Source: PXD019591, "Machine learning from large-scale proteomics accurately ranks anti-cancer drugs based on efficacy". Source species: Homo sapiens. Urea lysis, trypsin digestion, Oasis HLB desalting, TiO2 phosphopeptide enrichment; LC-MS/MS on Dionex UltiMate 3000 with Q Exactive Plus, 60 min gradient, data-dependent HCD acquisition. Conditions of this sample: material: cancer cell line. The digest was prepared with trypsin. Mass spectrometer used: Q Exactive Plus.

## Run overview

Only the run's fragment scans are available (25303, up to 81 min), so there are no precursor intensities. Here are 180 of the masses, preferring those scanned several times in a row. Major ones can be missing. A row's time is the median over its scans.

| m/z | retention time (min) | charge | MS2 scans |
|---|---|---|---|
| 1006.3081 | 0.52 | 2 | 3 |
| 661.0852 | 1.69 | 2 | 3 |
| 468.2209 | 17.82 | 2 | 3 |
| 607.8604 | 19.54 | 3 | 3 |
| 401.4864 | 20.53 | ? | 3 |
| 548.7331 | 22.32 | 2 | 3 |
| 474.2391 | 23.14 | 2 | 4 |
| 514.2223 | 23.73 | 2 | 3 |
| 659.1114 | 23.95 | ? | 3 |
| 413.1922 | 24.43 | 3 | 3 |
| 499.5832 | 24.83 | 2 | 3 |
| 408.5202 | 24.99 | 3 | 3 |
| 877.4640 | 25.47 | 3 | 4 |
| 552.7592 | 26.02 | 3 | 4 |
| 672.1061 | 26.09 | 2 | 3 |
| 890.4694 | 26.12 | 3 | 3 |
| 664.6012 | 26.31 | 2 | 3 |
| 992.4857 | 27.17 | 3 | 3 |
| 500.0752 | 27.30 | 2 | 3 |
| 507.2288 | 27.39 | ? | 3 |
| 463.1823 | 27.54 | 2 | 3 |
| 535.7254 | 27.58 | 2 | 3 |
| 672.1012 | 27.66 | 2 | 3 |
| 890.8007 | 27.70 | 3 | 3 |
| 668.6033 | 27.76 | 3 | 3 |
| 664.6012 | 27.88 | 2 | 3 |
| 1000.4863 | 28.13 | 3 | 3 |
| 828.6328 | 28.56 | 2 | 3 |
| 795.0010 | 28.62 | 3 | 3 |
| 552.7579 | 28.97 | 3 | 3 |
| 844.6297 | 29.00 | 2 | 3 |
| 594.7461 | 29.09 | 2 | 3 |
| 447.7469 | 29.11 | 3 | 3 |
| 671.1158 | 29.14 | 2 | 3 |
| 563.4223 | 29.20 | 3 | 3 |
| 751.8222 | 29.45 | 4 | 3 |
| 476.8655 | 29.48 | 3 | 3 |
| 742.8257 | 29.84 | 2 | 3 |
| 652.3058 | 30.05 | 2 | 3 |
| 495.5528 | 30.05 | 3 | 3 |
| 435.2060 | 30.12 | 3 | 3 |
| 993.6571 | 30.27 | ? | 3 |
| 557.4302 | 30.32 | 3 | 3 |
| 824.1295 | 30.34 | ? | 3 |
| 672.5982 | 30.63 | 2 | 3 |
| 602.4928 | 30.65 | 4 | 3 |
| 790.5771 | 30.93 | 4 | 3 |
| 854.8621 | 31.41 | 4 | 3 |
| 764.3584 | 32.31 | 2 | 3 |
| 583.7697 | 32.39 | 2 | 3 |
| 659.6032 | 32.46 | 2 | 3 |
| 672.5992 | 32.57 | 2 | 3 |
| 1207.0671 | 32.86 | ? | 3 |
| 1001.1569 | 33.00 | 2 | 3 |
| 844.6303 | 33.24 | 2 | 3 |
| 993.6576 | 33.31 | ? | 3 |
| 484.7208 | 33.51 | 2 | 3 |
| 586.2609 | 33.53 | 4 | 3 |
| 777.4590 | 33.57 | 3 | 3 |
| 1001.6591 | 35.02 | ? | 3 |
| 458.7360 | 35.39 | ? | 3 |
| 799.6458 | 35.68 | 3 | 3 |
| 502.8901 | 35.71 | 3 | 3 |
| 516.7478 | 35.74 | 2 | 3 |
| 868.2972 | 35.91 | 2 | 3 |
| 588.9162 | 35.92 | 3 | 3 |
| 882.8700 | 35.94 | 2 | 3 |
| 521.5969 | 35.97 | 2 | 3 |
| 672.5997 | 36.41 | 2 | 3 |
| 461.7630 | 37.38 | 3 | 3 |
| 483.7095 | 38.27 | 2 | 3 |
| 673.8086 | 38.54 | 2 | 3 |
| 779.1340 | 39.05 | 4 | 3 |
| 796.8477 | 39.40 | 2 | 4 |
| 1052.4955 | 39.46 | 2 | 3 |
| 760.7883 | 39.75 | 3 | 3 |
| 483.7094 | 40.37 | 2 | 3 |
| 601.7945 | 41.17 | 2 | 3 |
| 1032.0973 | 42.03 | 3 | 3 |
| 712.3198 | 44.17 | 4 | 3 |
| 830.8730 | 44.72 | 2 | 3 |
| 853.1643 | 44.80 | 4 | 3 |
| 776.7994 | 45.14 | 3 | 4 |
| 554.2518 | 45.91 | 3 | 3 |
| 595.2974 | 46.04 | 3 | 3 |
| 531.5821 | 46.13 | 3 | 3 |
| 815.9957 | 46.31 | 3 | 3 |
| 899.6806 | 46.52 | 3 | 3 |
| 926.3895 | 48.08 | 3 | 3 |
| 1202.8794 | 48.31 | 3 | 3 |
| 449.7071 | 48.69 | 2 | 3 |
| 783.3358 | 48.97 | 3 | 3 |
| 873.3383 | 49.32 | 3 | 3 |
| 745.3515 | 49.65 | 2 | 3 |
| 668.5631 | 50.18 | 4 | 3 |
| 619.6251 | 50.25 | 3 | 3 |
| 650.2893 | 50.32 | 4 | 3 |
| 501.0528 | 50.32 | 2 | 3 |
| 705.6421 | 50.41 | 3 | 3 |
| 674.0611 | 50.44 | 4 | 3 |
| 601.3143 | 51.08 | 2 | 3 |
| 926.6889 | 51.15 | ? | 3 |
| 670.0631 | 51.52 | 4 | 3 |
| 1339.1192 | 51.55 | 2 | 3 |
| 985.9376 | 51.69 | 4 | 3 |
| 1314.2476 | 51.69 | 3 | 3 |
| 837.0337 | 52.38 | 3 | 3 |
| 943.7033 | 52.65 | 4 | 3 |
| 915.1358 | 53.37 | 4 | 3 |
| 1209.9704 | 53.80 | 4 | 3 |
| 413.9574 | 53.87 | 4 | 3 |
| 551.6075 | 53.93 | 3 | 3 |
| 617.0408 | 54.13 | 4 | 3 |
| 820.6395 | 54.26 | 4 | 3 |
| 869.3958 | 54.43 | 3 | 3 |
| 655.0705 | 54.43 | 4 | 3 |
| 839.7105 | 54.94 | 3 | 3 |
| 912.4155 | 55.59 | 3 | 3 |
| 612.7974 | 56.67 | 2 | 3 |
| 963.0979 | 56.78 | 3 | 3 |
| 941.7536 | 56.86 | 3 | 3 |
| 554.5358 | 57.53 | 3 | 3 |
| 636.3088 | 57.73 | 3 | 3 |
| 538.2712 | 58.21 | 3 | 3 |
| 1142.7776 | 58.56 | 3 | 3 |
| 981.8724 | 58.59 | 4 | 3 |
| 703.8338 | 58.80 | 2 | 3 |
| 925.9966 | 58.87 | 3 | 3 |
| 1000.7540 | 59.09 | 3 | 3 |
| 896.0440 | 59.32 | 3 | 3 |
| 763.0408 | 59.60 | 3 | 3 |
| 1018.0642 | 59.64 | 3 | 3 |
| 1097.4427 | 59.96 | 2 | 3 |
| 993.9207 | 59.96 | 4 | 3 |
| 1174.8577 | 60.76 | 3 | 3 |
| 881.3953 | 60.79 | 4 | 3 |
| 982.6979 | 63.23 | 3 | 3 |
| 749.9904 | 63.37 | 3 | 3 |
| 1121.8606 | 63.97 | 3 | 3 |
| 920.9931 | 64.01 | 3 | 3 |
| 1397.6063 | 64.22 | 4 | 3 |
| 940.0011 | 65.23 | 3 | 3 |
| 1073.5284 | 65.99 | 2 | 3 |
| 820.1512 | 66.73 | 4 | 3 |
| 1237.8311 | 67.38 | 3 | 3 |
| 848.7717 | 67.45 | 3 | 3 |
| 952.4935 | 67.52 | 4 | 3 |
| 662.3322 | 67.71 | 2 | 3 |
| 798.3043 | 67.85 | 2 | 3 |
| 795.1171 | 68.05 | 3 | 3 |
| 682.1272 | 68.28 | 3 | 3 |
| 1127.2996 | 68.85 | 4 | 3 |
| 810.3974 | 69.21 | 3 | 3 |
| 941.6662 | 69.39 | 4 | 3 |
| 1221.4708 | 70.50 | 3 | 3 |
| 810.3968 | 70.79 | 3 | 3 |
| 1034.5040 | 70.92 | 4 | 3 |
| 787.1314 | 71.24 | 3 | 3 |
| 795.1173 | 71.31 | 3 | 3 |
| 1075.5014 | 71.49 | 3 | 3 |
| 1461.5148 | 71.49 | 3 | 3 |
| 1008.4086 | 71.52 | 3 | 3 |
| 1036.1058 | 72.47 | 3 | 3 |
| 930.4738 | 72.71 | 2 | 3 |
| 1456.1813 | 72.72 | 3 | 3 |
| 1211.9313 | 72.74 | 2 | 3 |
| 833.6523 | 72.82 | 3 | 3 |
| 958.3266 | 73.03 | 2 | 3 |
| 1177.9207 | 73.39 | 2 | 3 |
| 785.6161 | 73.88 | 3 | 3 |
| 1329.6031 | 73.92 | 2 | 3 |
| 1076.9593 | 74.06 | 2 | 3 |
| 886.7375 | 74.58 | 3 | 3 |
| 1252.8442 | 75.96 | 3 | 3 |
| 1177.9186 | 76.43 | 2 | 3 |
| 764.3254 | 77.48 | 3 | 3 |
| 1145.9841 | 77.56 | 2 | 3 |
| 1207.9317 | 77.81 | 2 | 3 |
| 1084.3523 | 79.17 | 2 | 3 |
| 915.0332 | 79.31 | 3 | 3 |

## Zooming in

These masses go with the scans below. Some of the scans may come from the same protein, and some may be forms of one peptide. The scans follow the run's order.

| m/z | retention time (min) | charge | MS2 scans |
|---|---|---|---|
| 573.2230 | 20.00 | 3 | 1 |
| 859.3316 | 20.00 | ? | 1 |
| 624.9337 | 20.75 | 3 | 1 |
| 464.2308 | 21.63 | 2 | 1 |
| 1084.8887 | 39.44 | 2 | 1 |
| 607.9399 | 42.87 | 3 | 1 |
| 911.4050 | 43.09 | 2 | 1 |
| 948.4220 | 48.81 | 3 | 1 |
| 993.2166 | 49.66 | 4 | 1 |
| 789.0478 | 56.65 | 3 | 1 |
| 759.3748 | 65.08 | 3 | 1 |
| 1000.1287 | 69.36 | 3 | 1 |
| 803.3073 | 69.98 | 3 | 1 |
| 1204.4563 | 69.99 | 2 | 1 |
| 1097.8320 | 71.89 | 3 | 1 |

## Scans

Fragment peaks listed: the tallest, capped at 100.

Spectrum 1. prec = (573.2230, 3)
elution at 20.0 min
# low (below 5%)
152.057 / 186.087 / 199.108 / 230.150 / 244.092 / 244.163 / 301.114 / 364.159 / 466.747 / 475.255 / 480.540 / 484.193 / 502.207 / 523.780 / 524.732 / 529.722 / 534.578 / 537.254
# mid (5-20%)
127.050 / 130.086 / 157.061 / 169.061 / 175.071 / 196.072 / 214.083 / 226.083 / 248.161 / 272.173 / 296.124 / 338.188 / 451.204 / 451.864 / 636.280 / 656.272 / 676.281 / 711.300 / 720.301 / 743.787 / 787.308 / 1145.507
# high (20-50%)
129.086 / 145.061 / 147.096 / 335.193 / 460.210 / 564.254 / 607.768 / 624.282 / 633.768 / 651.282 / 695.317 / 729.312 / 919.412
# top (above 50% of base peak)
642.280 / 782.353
Assigned peaks:
  782.353 y8+
  460.210 y9++
  335.193 y3+
  607.768 y12-H3PO4++
  919.412 y9+
  624.282 y6+
  651.282 y13-H3PO4++
  695.317 y7+
  145.061 b2+
  564.254 y11-H2O++
  214.083 b3-H2O+
  743.787 y14++
  451.204 y9-H2O++
  175.071 int SS
  157.061 int SS-H2O
  130.086 y1-NH3+
  787.308 y15++
  248.161 y2+
  1145.507 y11+
  127.050 b2-H2O+
  537.254 y5+
  524.732 y10++
  230.150 y2-H2O+
  364.159 int PEH
  301.114 b4-H2O+
Matches:
1) GSSSSS(+79.97)PEHSASSDSTK - high
From: Ubiquitin carboxyl-terminal hydrolase 36 (USP36, Q9P275)

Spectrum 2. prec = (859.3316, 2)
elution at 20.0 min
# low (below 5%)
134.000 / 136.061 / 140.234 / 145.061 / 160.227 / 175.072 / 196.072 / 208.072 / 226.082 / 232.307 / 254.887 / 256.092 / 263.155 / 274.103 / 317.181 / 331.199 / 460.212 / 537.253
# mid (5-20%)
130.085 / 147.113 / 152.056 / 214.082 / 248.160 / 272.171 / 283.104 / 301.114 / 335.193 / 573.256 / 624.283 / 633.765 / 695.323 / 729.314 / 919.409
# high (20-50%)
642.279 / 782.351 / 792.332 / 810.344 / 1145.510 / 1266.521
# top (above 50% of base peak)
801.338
Assigned peaks:
  1145.510 y11+
  782.351 y8+
  810.344 precursor-H3PO4++
  919.409 y9+
  335.193 y3+
  147.113 y1+
  573.256 y11++
  695.323 y7+
  624.283 y6+
  248.160 y2+
  214.082 b3-H2O+
  301.114 b4-H2O+
  130.085 y1-NH3+
  537.253 y5+
  460.212 y9++
  145.061 b2+
  317.181 y3-H2O+
  175.072 int SS
Matches:
1) GSSSSS(+79.97)PEHSASSDSTK - low
2) GSS(+79.97)SSSPEHSASSDSTK - very low
3) GSSS(+79.97)SSPEHSASSDSTK - very low
4) GSSSS(+79.97)SPEHSASSDSTK - very low
From: Ubiquitin carboxyl-terminal hydrolase 36 (USP36, Q9P275)

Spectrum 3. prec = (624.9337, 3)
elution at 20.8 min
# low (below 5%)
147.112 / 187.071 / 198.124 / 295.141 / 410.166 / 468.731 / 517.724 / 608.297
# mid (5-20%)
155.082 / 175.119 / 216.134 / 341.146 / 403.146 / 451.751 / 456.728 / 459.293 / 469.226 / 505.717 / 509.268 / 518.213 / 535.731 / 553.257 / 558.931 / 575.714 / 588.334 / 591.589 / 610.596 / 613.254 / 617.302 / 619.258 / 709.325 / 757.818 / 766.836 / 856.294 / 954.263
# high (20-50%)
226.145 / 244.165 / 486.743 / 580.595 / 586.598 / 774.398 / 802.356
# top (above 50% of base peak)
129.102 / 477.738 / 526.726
Assigned peaks: none made
Matches: unidentified

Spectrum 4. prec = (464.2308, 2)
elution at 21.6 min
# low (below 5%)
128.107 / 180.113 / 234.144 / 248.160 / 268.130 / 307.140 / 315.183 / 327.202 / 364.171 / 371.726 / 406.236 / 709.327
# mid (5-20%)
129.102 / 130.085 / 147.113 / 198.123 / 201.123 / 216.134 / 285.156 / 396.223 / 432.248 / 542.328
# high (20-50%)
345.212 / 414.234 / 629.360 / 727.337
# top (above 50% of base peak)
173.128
Assigned peaks:
  173.128 a2+
  629.360 y6-H3PO4+
  414.234 y4-H3PO4+
  345.212 y3+
  727.337 y6+
  129.102 y1-H2O+
  201.123 b2+
  147.113 y1+
  216.134 int SK
  130.085 y1-NH3+
  198.123 int SK-H2O
  542.328 y5-H3PO4+
  315.183 y6-H3PO4++
  709.327 y6-H2O+
  364.171 y6++
  327.202 y3-H2O+
  248.160 y2+
  371.726 y7-H3PO4++
Matches:
1) SLSKS(+79.97)PTK - fairly high
2) SLS(+79.97)KSPTK - very low
From: DBIRD complex subunit ZNF326 (ZNF326, Q5BKZ1)

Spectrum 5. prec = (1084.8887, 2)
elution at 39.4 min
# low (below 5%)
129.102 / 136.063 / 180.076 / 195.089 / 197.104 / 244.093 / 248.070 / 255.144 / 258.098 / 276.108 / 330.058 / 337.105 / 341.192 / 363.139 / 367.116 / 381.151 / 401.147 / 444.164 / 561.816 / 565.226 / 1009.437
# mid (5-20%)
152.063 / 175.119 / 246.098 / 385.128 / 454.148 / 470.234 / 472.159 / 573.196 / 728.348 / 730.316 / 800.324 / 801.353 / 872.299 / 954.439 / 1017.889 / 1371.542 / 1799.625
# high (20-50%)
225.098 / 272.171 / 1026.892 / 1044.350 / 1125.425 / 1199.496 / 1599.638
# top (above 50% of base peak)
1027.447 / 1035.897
Assigned peaks:
  1027.447 y9-H3PO4+
  1035.897 precursor-H3PO4++
  272.171 y2+
  1044.350 b10+
  1599.638 y15-H3PO4+
  225.098 b2+
  1125.425 y9+
  1199.496 y11-H3PO4+
  872.299 b8+
  472.159 b4+
  801.353 y7-H3PO4+
  1799.625 b17-H3PO4+
  1371.542 y13-H3PO4+
  573.196 int PMGDGD
  175.119 y1+
  454.148 b4-H2O+
  470.234 y4-H3PO4+
  800.324 y15-H3PO4++
  730.316 y6-H3PO4+
  385.128 b3+
  341.192 y3-H3PO4+
  197.104 a2+
  367.116 b3-H2O+
  401.147 int PMGD
  444.164 a4+
  255.144 y2-NH3+
  248.070 int SC(+57.02)
Matches:
1) HSC(+57.02)SPMGDGDPEAMEES(+79.97)PR - high
From: Ubiquitin carboxyl-terminal hydrolase 36 (USP36, Q9P275)

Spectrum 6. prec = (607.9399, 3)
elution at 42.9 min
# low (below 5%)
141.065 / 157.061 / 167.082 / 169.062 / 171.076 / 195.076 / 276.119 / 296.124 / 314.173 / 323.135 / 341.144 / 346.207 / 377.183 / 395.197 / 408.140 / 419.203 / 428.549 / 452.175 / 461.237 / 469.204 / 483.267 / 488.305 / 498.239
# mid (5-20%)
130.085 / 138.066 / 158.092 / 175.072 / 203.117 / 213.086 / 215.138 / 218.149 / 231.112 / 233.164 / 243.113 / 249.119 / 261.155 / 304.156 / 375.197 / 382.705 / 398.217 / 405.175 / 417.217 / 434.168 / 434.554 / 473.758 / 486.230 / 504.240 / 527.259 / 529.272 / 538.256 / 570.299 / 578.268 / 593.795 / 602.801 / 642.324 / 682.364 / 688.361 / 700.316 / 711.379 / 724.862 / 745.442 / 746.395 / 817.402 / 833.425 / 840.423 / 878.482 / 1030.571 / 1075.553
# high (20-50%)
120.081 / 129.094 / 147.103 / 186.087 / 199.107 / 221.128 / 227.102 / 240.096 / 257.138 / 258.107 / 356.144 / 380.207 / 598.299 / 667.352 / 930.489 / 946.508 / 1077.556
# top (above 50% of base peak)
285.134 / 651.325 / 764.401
Assigned peaks:
  651.325 y12-H3PO4++
  764.401 y7+
  120.081 imm F
  258.107 b3-H2O+
  667.352 y6+
  356.144 int PEE
  946.508 y9-H3PO4+
  382.705 y7++
  1075.553 y10-H3PO4+
  746.395 y7-H2O+
  833.425 y8-H3PO4+
  700.316 y12++
  417.217 y8-H3PO4++
  473.758 y9-H3PO4++
  175.072 b2+
  724.862 y13-H3PO4++
  570.299 y5+
  218.149 y2+
  602.801 y11-H3PO4++
  578.268 y10-H2O++
  130.085 y1-NH3+
  405.175 b4-H2O+
  276.119 b3+
  346.207 y3+
  483.267 y4+
  157.061 b2-H2O+
  419.203 int PPSH
Matches:
1) SSTFPEELS(+79.97)PPSHQAK - high
From: Nuclear mitotic apparatus protein 1 (NUMA1, Q14980)

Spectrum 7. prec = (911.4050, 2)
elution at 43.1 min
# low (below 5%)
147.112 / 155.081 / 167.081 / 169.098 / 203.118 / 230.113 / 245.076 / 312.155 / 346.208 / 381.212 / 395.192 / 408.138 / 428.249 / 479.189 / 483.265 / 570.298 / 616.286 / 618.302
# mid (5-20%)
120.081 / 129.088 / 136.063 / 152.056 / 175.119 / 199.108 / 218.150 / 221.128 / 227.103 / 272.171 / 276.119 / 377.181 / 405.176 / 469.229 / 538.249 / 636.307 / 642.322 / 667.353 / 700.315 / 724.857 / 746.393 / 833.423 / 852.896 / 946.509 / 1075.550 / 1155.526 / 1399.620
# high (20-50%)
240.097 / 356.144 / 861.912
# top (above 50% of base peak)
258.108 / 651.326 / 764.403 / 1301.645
Same neutral mass as scan 6, in a different charge state and at about the same time. The peaks in common include scan 6's b3+, y2+, y3+, y4+, y5+, y6+, y7+ and y12++.
Assigned peaks:
  764.403 y7+
  651.326 y12-H3PO4++
  1301.645 y12-H3PO4+
  258.108 b3-H2O+
  356.144 int PEE
  946.509 y9-H3PO4+
  227.103 int PE
  700.315 y12++
  833.423 y8-H3PO4+
  1399.620 y12+
  120.081 imm F
  724.857 y13-H3PO4++
  746.393 y7-H2O+
  1075.550 y10-H3PO4+
  405.176 b4-H2O+
  667.353 y6+
  276.119 b3+
  199.108 int PE-CO
  469.229 int PEEL
  1155.526 y10-H2O+
  218.150 y2+
  618.302 int PPSHQA
  346.208 y3+
  483.265 y4+
  147.112 y1+
  570.298 y5+
Matches:
1) SSTFPEELS(+79.97)PPSHQAK - high
From: Nuclear mitotic apparatus protein 1 (NUMA1, Q14980)

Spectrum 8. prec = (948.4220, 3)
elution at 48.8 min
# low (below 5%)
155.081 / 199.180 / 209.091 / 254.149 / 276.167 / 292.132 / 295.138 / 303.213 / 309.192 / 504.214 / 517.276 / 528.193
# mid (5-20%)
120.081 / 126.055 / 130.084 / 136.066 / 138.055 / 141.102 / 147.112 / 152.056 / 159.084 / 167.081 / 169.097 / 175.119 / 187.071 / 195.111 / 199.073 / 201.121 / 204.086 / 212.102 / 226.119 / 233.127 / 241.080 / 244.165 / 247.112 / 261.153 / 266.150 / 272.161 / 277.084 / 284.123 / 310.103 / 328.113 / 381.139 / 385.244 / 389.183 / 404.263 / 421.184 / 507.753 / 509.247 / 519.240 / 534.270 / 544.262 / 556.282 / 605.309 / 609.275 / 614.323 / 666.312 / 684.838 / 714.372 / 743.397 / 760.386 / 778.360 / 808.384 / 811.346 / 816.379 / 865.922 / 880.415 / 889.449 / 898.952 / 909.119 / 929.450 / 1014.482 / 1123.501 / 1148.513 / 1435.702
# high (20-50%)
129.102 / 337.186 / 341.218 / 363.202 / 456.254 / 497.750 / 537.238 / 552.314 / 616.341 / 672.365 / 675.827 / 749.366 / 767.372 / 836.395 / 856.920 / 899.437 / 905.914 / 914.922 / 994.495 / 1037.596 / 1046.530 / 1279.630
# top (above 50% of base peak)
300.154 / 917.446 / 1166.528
Assigned peaks:
  917.446 b10+
  1046.530 y11+
  899.437 b10-H2O+
  129.102 y1-H2O+
  836.395 y9+
  914.922 y19-H3PO4++
  1279.630 b14+
  749.366 y8+
  537.238 b6+
  363.202 int PPPA
  889.449 a10+
  421.184 y4+
  266.150 int PPA
  261.153 y3+
  1435.702 b16-H3PO4+
  147.112 y1+
  519.240 b6-H2O+
  212.102 b3+
  534.270 y5+
  272.161 int SAL
  556.282 b12++
  509.247 a6+
  1014.482 b11+
  507.753 b11++
  130.084 y1-NH3+
  605.309 y6+
  254.149 int SAL-H2O
  295.138 b4-H2O+
Matches:
1) GGPTSHPSPVPPPASS(+79.97)PS(+79.97)PLSGSALC(+57.02)GGK - medium
2) GGPTSHPSPVPPPAS(+79.97)SPS(+79.97)PLSGSALC(+57.02)GGK - very low
3) GGPTSHPSPVPPPAS(+79.97)S(+79.97)PSPLSGSALC(+57.02)GGK - very low
From: Transcription initiation factor TFIID subunit 6 (TAF6, P49848)

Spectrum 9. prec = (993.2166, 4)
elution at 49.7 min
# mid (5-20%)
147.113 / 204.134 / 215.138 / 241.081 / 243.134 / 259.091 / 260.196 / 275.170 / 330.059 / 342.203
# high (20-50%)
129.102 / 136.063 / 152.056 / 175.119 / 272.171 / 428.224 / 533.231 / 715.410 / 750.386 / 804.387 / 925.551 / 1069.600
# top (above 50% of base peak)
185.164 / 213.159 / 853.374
Assigned peaks:
  185.164 a2+
  213.159 b2+
  1069.600 y11+
  715.410 y7+
  925.551 y9+
  129.102 y1-H2O+
  342.203 b3+
  204.134 y2+
  147.113 y1+
  243.134 int LE
  275.170 y3+
  259.091 int EE
  241.081 int EE-H2O
  215.138 int LE-CO
Matches:
1) VLEESSIENQDVSQERPHS(+79.97)NGELQDSGPLAQQLAGK - very low
2) VLEESSIENQDVS(+79.97)QERPHSNGELQDSGPLAQQLAGK - very low
3) VLEESS(+79.97)IENQDVSQERPHSNGELQDSGPLAQQLAGK - very low
4) VLEES(+79.97)SIENQDVSQERPHSNGELQDSGPLAQQLAGK - very low
From: Bridge-like lipid transfer protein family member 3A (BLTP3A, Q6BDS2), if the peptide is right

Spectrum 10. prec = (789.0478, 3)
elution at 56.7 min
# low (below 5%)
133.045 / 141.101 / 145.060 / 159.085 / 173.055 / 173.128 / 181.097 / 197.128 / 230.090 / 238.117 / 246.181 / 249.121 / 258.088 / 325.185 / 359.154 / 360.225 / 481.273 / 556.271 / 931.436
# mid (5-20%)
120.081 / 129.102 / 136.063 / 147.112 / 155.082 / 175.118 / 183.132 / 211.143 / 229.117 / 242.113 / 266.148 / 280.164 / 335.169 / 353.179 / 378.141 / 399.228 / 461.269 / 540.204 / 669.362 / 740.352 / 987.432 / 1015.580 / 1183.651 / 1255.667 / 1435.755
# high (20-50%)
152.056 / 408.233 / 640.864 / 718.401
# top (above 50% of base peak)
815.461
Assigned peaks:
  815.461 y8+
  408.233 y8++
  640.864 y13++
  718.401 y7+
  129.102 y1-H2O+
  987.432 b12-H3PO4+
  1435.755 y15-NH3+
  1015.580 y10+
  1183.651 y12+
  399.228 y8-H2O++
  147.112 y1+
  242.113 int PGS
  211.143 int LP
  461.269 y4+
  266.148 int PPA
  353.179 int PPAS
  155.082 int PG
  360.225 y3+
  246.181 y2+
  173.055 b2+
  145.060 a2+
Matches:
1) GDGGS(+79.97)TTGLSATPPASLPGSLTNVK - very low
2) GDGGSTTGLS(+79.97)ATPPASLPGSLTNVK - very low
3) GDGGSTTGLSAT(+79.97)PPASLPGSLTNVK - very low
4) GDGGST(+79.97)TGLSATPPASLPGSLTNVK - very low
From: Serine/threonine-protein kinase B-raf (BRAF, P15056), if the peptide is right

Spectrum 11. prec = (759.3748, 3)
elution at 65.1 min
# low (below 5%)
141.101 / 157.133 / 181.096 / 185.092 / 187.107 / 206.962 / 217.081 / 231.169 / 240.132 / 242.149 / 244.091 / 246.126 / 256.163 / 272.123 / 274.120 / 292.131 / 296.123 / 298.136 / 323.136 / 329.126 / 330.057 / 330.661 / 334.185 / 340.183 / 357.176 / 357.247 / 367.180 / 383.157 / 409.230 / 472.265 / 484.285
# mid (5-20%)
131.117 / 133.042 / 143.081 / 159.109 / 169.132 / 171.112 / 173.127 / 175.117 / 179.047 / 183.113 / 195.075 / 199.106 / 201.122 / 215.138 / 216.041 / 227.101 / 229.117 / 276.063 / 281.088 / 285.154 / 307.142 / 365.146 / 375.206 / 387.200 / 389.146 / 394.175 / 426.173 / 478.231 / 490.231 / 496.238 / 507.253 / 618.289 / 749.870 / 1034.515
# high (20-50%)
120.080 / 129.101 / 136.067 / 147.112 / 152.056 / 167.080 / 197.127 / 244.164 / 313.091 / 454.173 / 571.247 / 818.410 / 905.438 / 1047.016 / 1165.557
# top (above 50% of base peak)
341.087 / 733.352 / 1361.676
Assigned peaks:
  733.352 y6+
  1361.676 y12+
  1165.557 y10+
  129.101 y1-H2O+
  147.112 y1+
  1034.515 y9+
  394.175 y3+
  183.113 b2-H3PO4+
  618.289 y5-H2O+
  307.142 y2+
  749.870 y13++
  507.253 y4+
  133.042 imm C(cam)
  281.088 b2+
  490.231 y4-NH3+
  409.230 b8-H3PO4++
  334.185 int VHP
  367.180 y6++
  340.183 int LPE
Matches:
1) LS(+79.97)PTSLVHPVMSTLPELSC(+57.02)K - medium
2) LSPTS(+79.97)LVHPVMSTLPELSC(+57.02)K - very low
3) LSPT(+79.97)SLVHPVMSTLPELSC(+57.02)K - very low
From: LIM domain-containing protein 1 (LIMD1, Q9UGP4)

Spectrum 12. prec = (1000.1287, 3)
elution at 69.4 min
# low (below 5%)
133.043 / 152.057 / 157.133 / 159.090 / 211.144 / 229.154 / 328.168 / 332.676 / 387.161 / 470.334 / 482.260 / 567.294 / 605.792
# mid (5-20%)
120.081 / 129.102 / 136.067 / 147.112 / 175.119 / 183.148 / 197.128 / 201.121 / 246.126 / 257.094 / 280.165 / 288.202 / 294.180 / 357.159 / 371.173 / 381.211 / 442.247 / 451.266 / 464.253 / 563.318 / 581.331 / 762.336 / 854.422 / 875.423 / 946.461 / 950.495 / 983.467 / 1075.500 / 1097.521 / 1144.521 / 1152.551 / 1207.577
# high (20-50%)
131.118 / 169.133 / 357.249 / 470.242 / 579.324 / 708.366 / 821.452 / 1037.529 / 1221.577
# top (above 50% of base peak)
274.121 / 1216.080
Assigned peaks:
  1216.080 y22-H3PO4++
  274.121 b2+
  708.366 y5+
  169.133 int PV-CO
  821.452 y6+
  1037.529 y8+
  579.324 y4+
  1221.577 y10-H3PO4+
  470.242 b4+
  451.266 y3+
  357.159 int C(+57.02)PV
  175.119 y1+
  294.180 int PVP
  950.495 y7+
  288.202 y2+
  246.126 a2+
  442.247 a4+
  197.128 int PV
  1152.551 y9+
  381.211 int PPVS
  371.173 b3+
  581.331 int PPVSTV
  201.121 int TV
  567.294 b5+
  482.260 int PPVST
  133.043 imm C(cam)
Matches:
1) IC(+57.02)PVPPVSTVTGDENIS(+79.97)DSEIEQYLR - fairly high
From: Transcription factor IIIB 50 kDa subunit (BRF2, Q9HAW0)

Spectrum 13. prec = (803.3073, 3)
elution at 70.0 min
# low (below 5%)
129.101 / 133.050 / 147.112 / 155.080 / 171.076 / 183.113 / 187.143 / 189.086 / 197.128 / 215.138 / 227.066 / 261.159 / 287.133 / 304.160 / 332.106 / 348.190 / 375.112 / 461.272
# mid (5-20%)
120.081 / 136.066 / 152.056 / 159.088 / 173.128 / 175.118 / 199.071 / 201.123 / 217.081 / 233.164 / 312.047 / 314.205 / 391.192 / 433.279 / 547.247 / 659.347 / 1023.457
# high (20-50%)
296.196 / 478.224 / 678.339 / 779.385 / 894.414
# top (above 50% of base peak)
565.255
Assigned peaks:
  565.255 y5+
  678.339 y6+
  894.414 y8+
  478.224 y4+
  779.385 y7+
  296.196 b3-H2O+
  175.118 y1+
  120.081 imm F
  201.123 b2+
  217.081 int ES
  1023.457 y9+
  391.192 y3+
  199.071 int ES-H2O
  173.128 a2+
  433.279 a4+
  233.164 int LF-CO
  314.205 b3+
  547.247 y5-H2O+
  189.086 int ES-CO
  183.113 b2-H2O+
  187.143 int TL-CO
  215.138 int TL
  461.272 b4+
  304.160 y2+
  375.112 int SDGD
  261.159 int LF
  348.190 int SLF
  197.128 int TL-H2O
  287.133 y2-NH3+
  332.106 int SED
Matches:
1) LSLFSDGDS(+79.97)S(+79.97)ESEDTLSSSER - very low
2) LSLFSDGDSS(+79.97)ES(+79.97)EDTLSSSER - very low
3) LSLFSDGDS(+79.97)SES(+79.97)EDTLSSSER - very low
4) LSLFS(+79.97)DGDSS(+79.97)ESEDTLSSSER - very low
From: Serine/threonine-protein kinase VRK3 (VRK3, Q8IV63), if the peptide is right

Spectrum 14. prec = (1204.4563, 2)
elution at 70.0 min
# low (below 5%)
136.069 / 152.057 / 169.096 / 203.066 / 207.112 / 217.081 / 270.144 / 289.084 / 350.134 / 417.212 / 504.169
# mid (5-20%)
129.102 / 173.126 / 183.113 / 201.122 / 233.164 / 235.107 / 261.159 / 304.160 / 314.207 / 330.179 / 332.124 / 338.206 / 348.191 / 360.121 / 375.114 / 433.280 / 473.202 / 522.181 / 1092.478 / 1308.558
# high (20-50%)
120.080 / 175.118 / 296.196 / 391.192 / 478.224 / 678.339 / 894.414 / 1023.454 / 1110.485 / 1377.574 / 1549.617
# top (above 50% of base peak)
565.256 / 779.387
Assigned peaks:
  565.256 y5+
  779.387 y7+
  296.196 b3-H2O+
  1110.485 y10+
  478.224 y4+
  678.339 y6+
  894.414 y8+
  120.080 imm F
  1023.454 y9+
  175.118 y1+
  391.192 y3+
  201.122 b2+
  314.207 b3+
  233.164 int LF-CO
  1308.558 y12-H3PO4+
  304.160 y2+
  348.191 int SLF
  173.126 a2+
  261.159 int LF
  1092.478 y10-H2O+
  183.113 b2-H2O+
  375.114 int DGDS
  330.179 int SLF-H2O
  203.066 int DS
  217.081 int ES
Matches:
1) LSLFS(+79.97)DGDSS(+79.97)ESEDTLSSSER - low
2) LSLFS(+79.97)DGDS(+79.97)SESEDTLSSSER - very low
3) LSLFSDGDS(+79.97)S(+79.97)ESEDTLSSSER - very low
From: Serine/threonine-protein kinase VRK3 (VRK3, Q8IV63)

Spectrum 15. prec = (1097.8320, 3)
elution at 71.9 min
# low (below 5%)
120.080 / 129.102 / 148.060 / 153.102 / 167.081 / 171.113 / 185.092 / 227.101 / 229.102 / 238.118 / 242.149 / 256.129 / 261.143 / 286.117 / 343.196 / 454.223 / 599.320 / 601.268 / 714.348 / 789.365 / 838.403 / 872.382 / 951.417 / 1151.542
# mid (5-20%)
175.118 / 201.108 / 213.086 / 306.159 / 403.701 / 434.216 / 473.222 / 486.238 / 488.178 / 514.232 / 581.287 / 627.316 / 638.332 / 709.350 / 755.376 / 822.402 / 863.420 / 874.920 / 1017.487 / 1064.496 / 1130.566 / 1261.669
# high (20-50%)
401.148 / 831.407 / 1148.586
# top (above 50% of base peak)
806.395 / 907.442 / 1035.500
Assigned peaks:
  806.395 y6+
  907.442 y7+
  1035.500 y8+
  1148.586 y9+
  831.407 y14++
  401.148 int PMGD
  1017.487 y8-H2O+
  581.287 y4+
  514.232 int PMGDI
  822.402 y14-H2O++
  434.216 y3+
  1261.669 y10+
  175.118 y1+
  1064.496 b11+
  306.159 y2+
  403.701 y6++
  874.920 y15++
  1130.566 y9-H2O+
  709.350 y5+
  627.316 int PMGDIL
  951.417 b10+
  229.102 int PM
  1151.542 b12+
  789.365 y6-NH3+
  171.113 b2+
  242.149 int LQ
  153.102 b2-H2O+
  238.118 int PAS-H2O
  454.223 y7++
  256.129 int PAS
  167.081 int SP-H2O
  343.196 int LQT
  185.092 int SP
  120.080 imm F
Matches:
1) VASSSSGNNFLSGS(+79.97)PASPMGDILQTPQFQMR - medium
2) VASSSSGNNFLSGSPAS(+79.97)PMGDILQTPQFQMR - very low
From: Nuclear mitotic apparatus protein 1 (NUMA1, Q14980)

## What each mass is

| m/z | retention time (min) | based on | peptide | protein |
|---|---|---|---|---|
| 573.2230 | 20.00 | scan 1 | GSSSSS(+79.97)PEHSASSDSTK | USP36 |
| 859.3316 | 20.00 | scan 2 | GSSSSS(+79.97)PEHSASSDSTK (site uncertain) | USP36 |
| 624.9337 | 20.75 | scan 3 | not assigned | - |
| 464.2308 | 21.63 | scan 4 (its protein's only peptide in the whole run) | SLSKS(+79.97)PTK (site uncertain) | ZNF326 (rests on one peptide) |
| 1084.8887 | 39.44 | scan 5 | HSC(+57.02)SPMGDGDPEAMEES(+79.97)PR | USP36 |
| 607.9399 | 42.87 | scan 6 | SSTFPEELS(+79.97)PPSHQAK | NUMA1 |
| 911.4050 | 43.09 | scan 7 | SSTFPEELS(+79.97)PPSHQAK | NUMA1 |
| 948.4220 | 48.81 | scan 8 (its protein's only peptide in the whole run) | GGPTSHPSPVPPPASS(+79.97)PS(+79.97)PLSGSALC(+57.02)GGK (site uncertain) | TAF6 (rests on one peptide) |
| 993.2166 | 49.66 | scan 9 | VLEESSIENQDVSQERPHS(+79.97)NGELQDSGPLAQQLAGK (only a guess) | BLTP3A, if the peptide is right |
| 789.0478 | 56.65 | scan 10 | GDGGS(+79.97)TTGLSATPPASLPGSLTNVK (only a guess) | BRAF, if the peptide is right |
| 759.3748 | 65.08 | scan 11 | LS(+79.97)PTSLVHPVMSTLPELSC(+57.02)K (site uncertain) | LIMD1 |
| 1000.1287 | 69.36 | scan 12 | IC(+57.02)PVPPVSTVTGDENIS(+79.97)DSEIEQYLR | BRF2 |
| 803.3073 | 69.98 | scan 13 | LSLFSDGDS(+79.97)S(+79.97)ESEDTLSSSER (only a guess) | VRK3, if the peptide is right |
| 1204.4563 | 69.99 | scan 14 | LSLFS(+79.97)DGDSS(+79.97)ESEDTLSSSER (site uncertain) | VRK3 |
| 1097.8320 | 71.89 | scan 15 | VASSSSGNNFLSGS(+79.97)PASPMGDILQTPQFQMR (site uncertain) | NUMA1 |

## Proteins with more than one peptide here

- Scans 1, 2 and 5: 2 peptides of Ubiquitin carboxyl-terminal hydrolase 36 (USP36, Q9P275). These scans cover residues 609-625 and 936-954 of its 1123 residues.
- Scans 6, 7 and 15: 2 peptides of Nuclear mitotic apparatus protein 1 (NUMA1, Q14980). These scans cover residues 161-176 and 187-217 of its 2115 residues.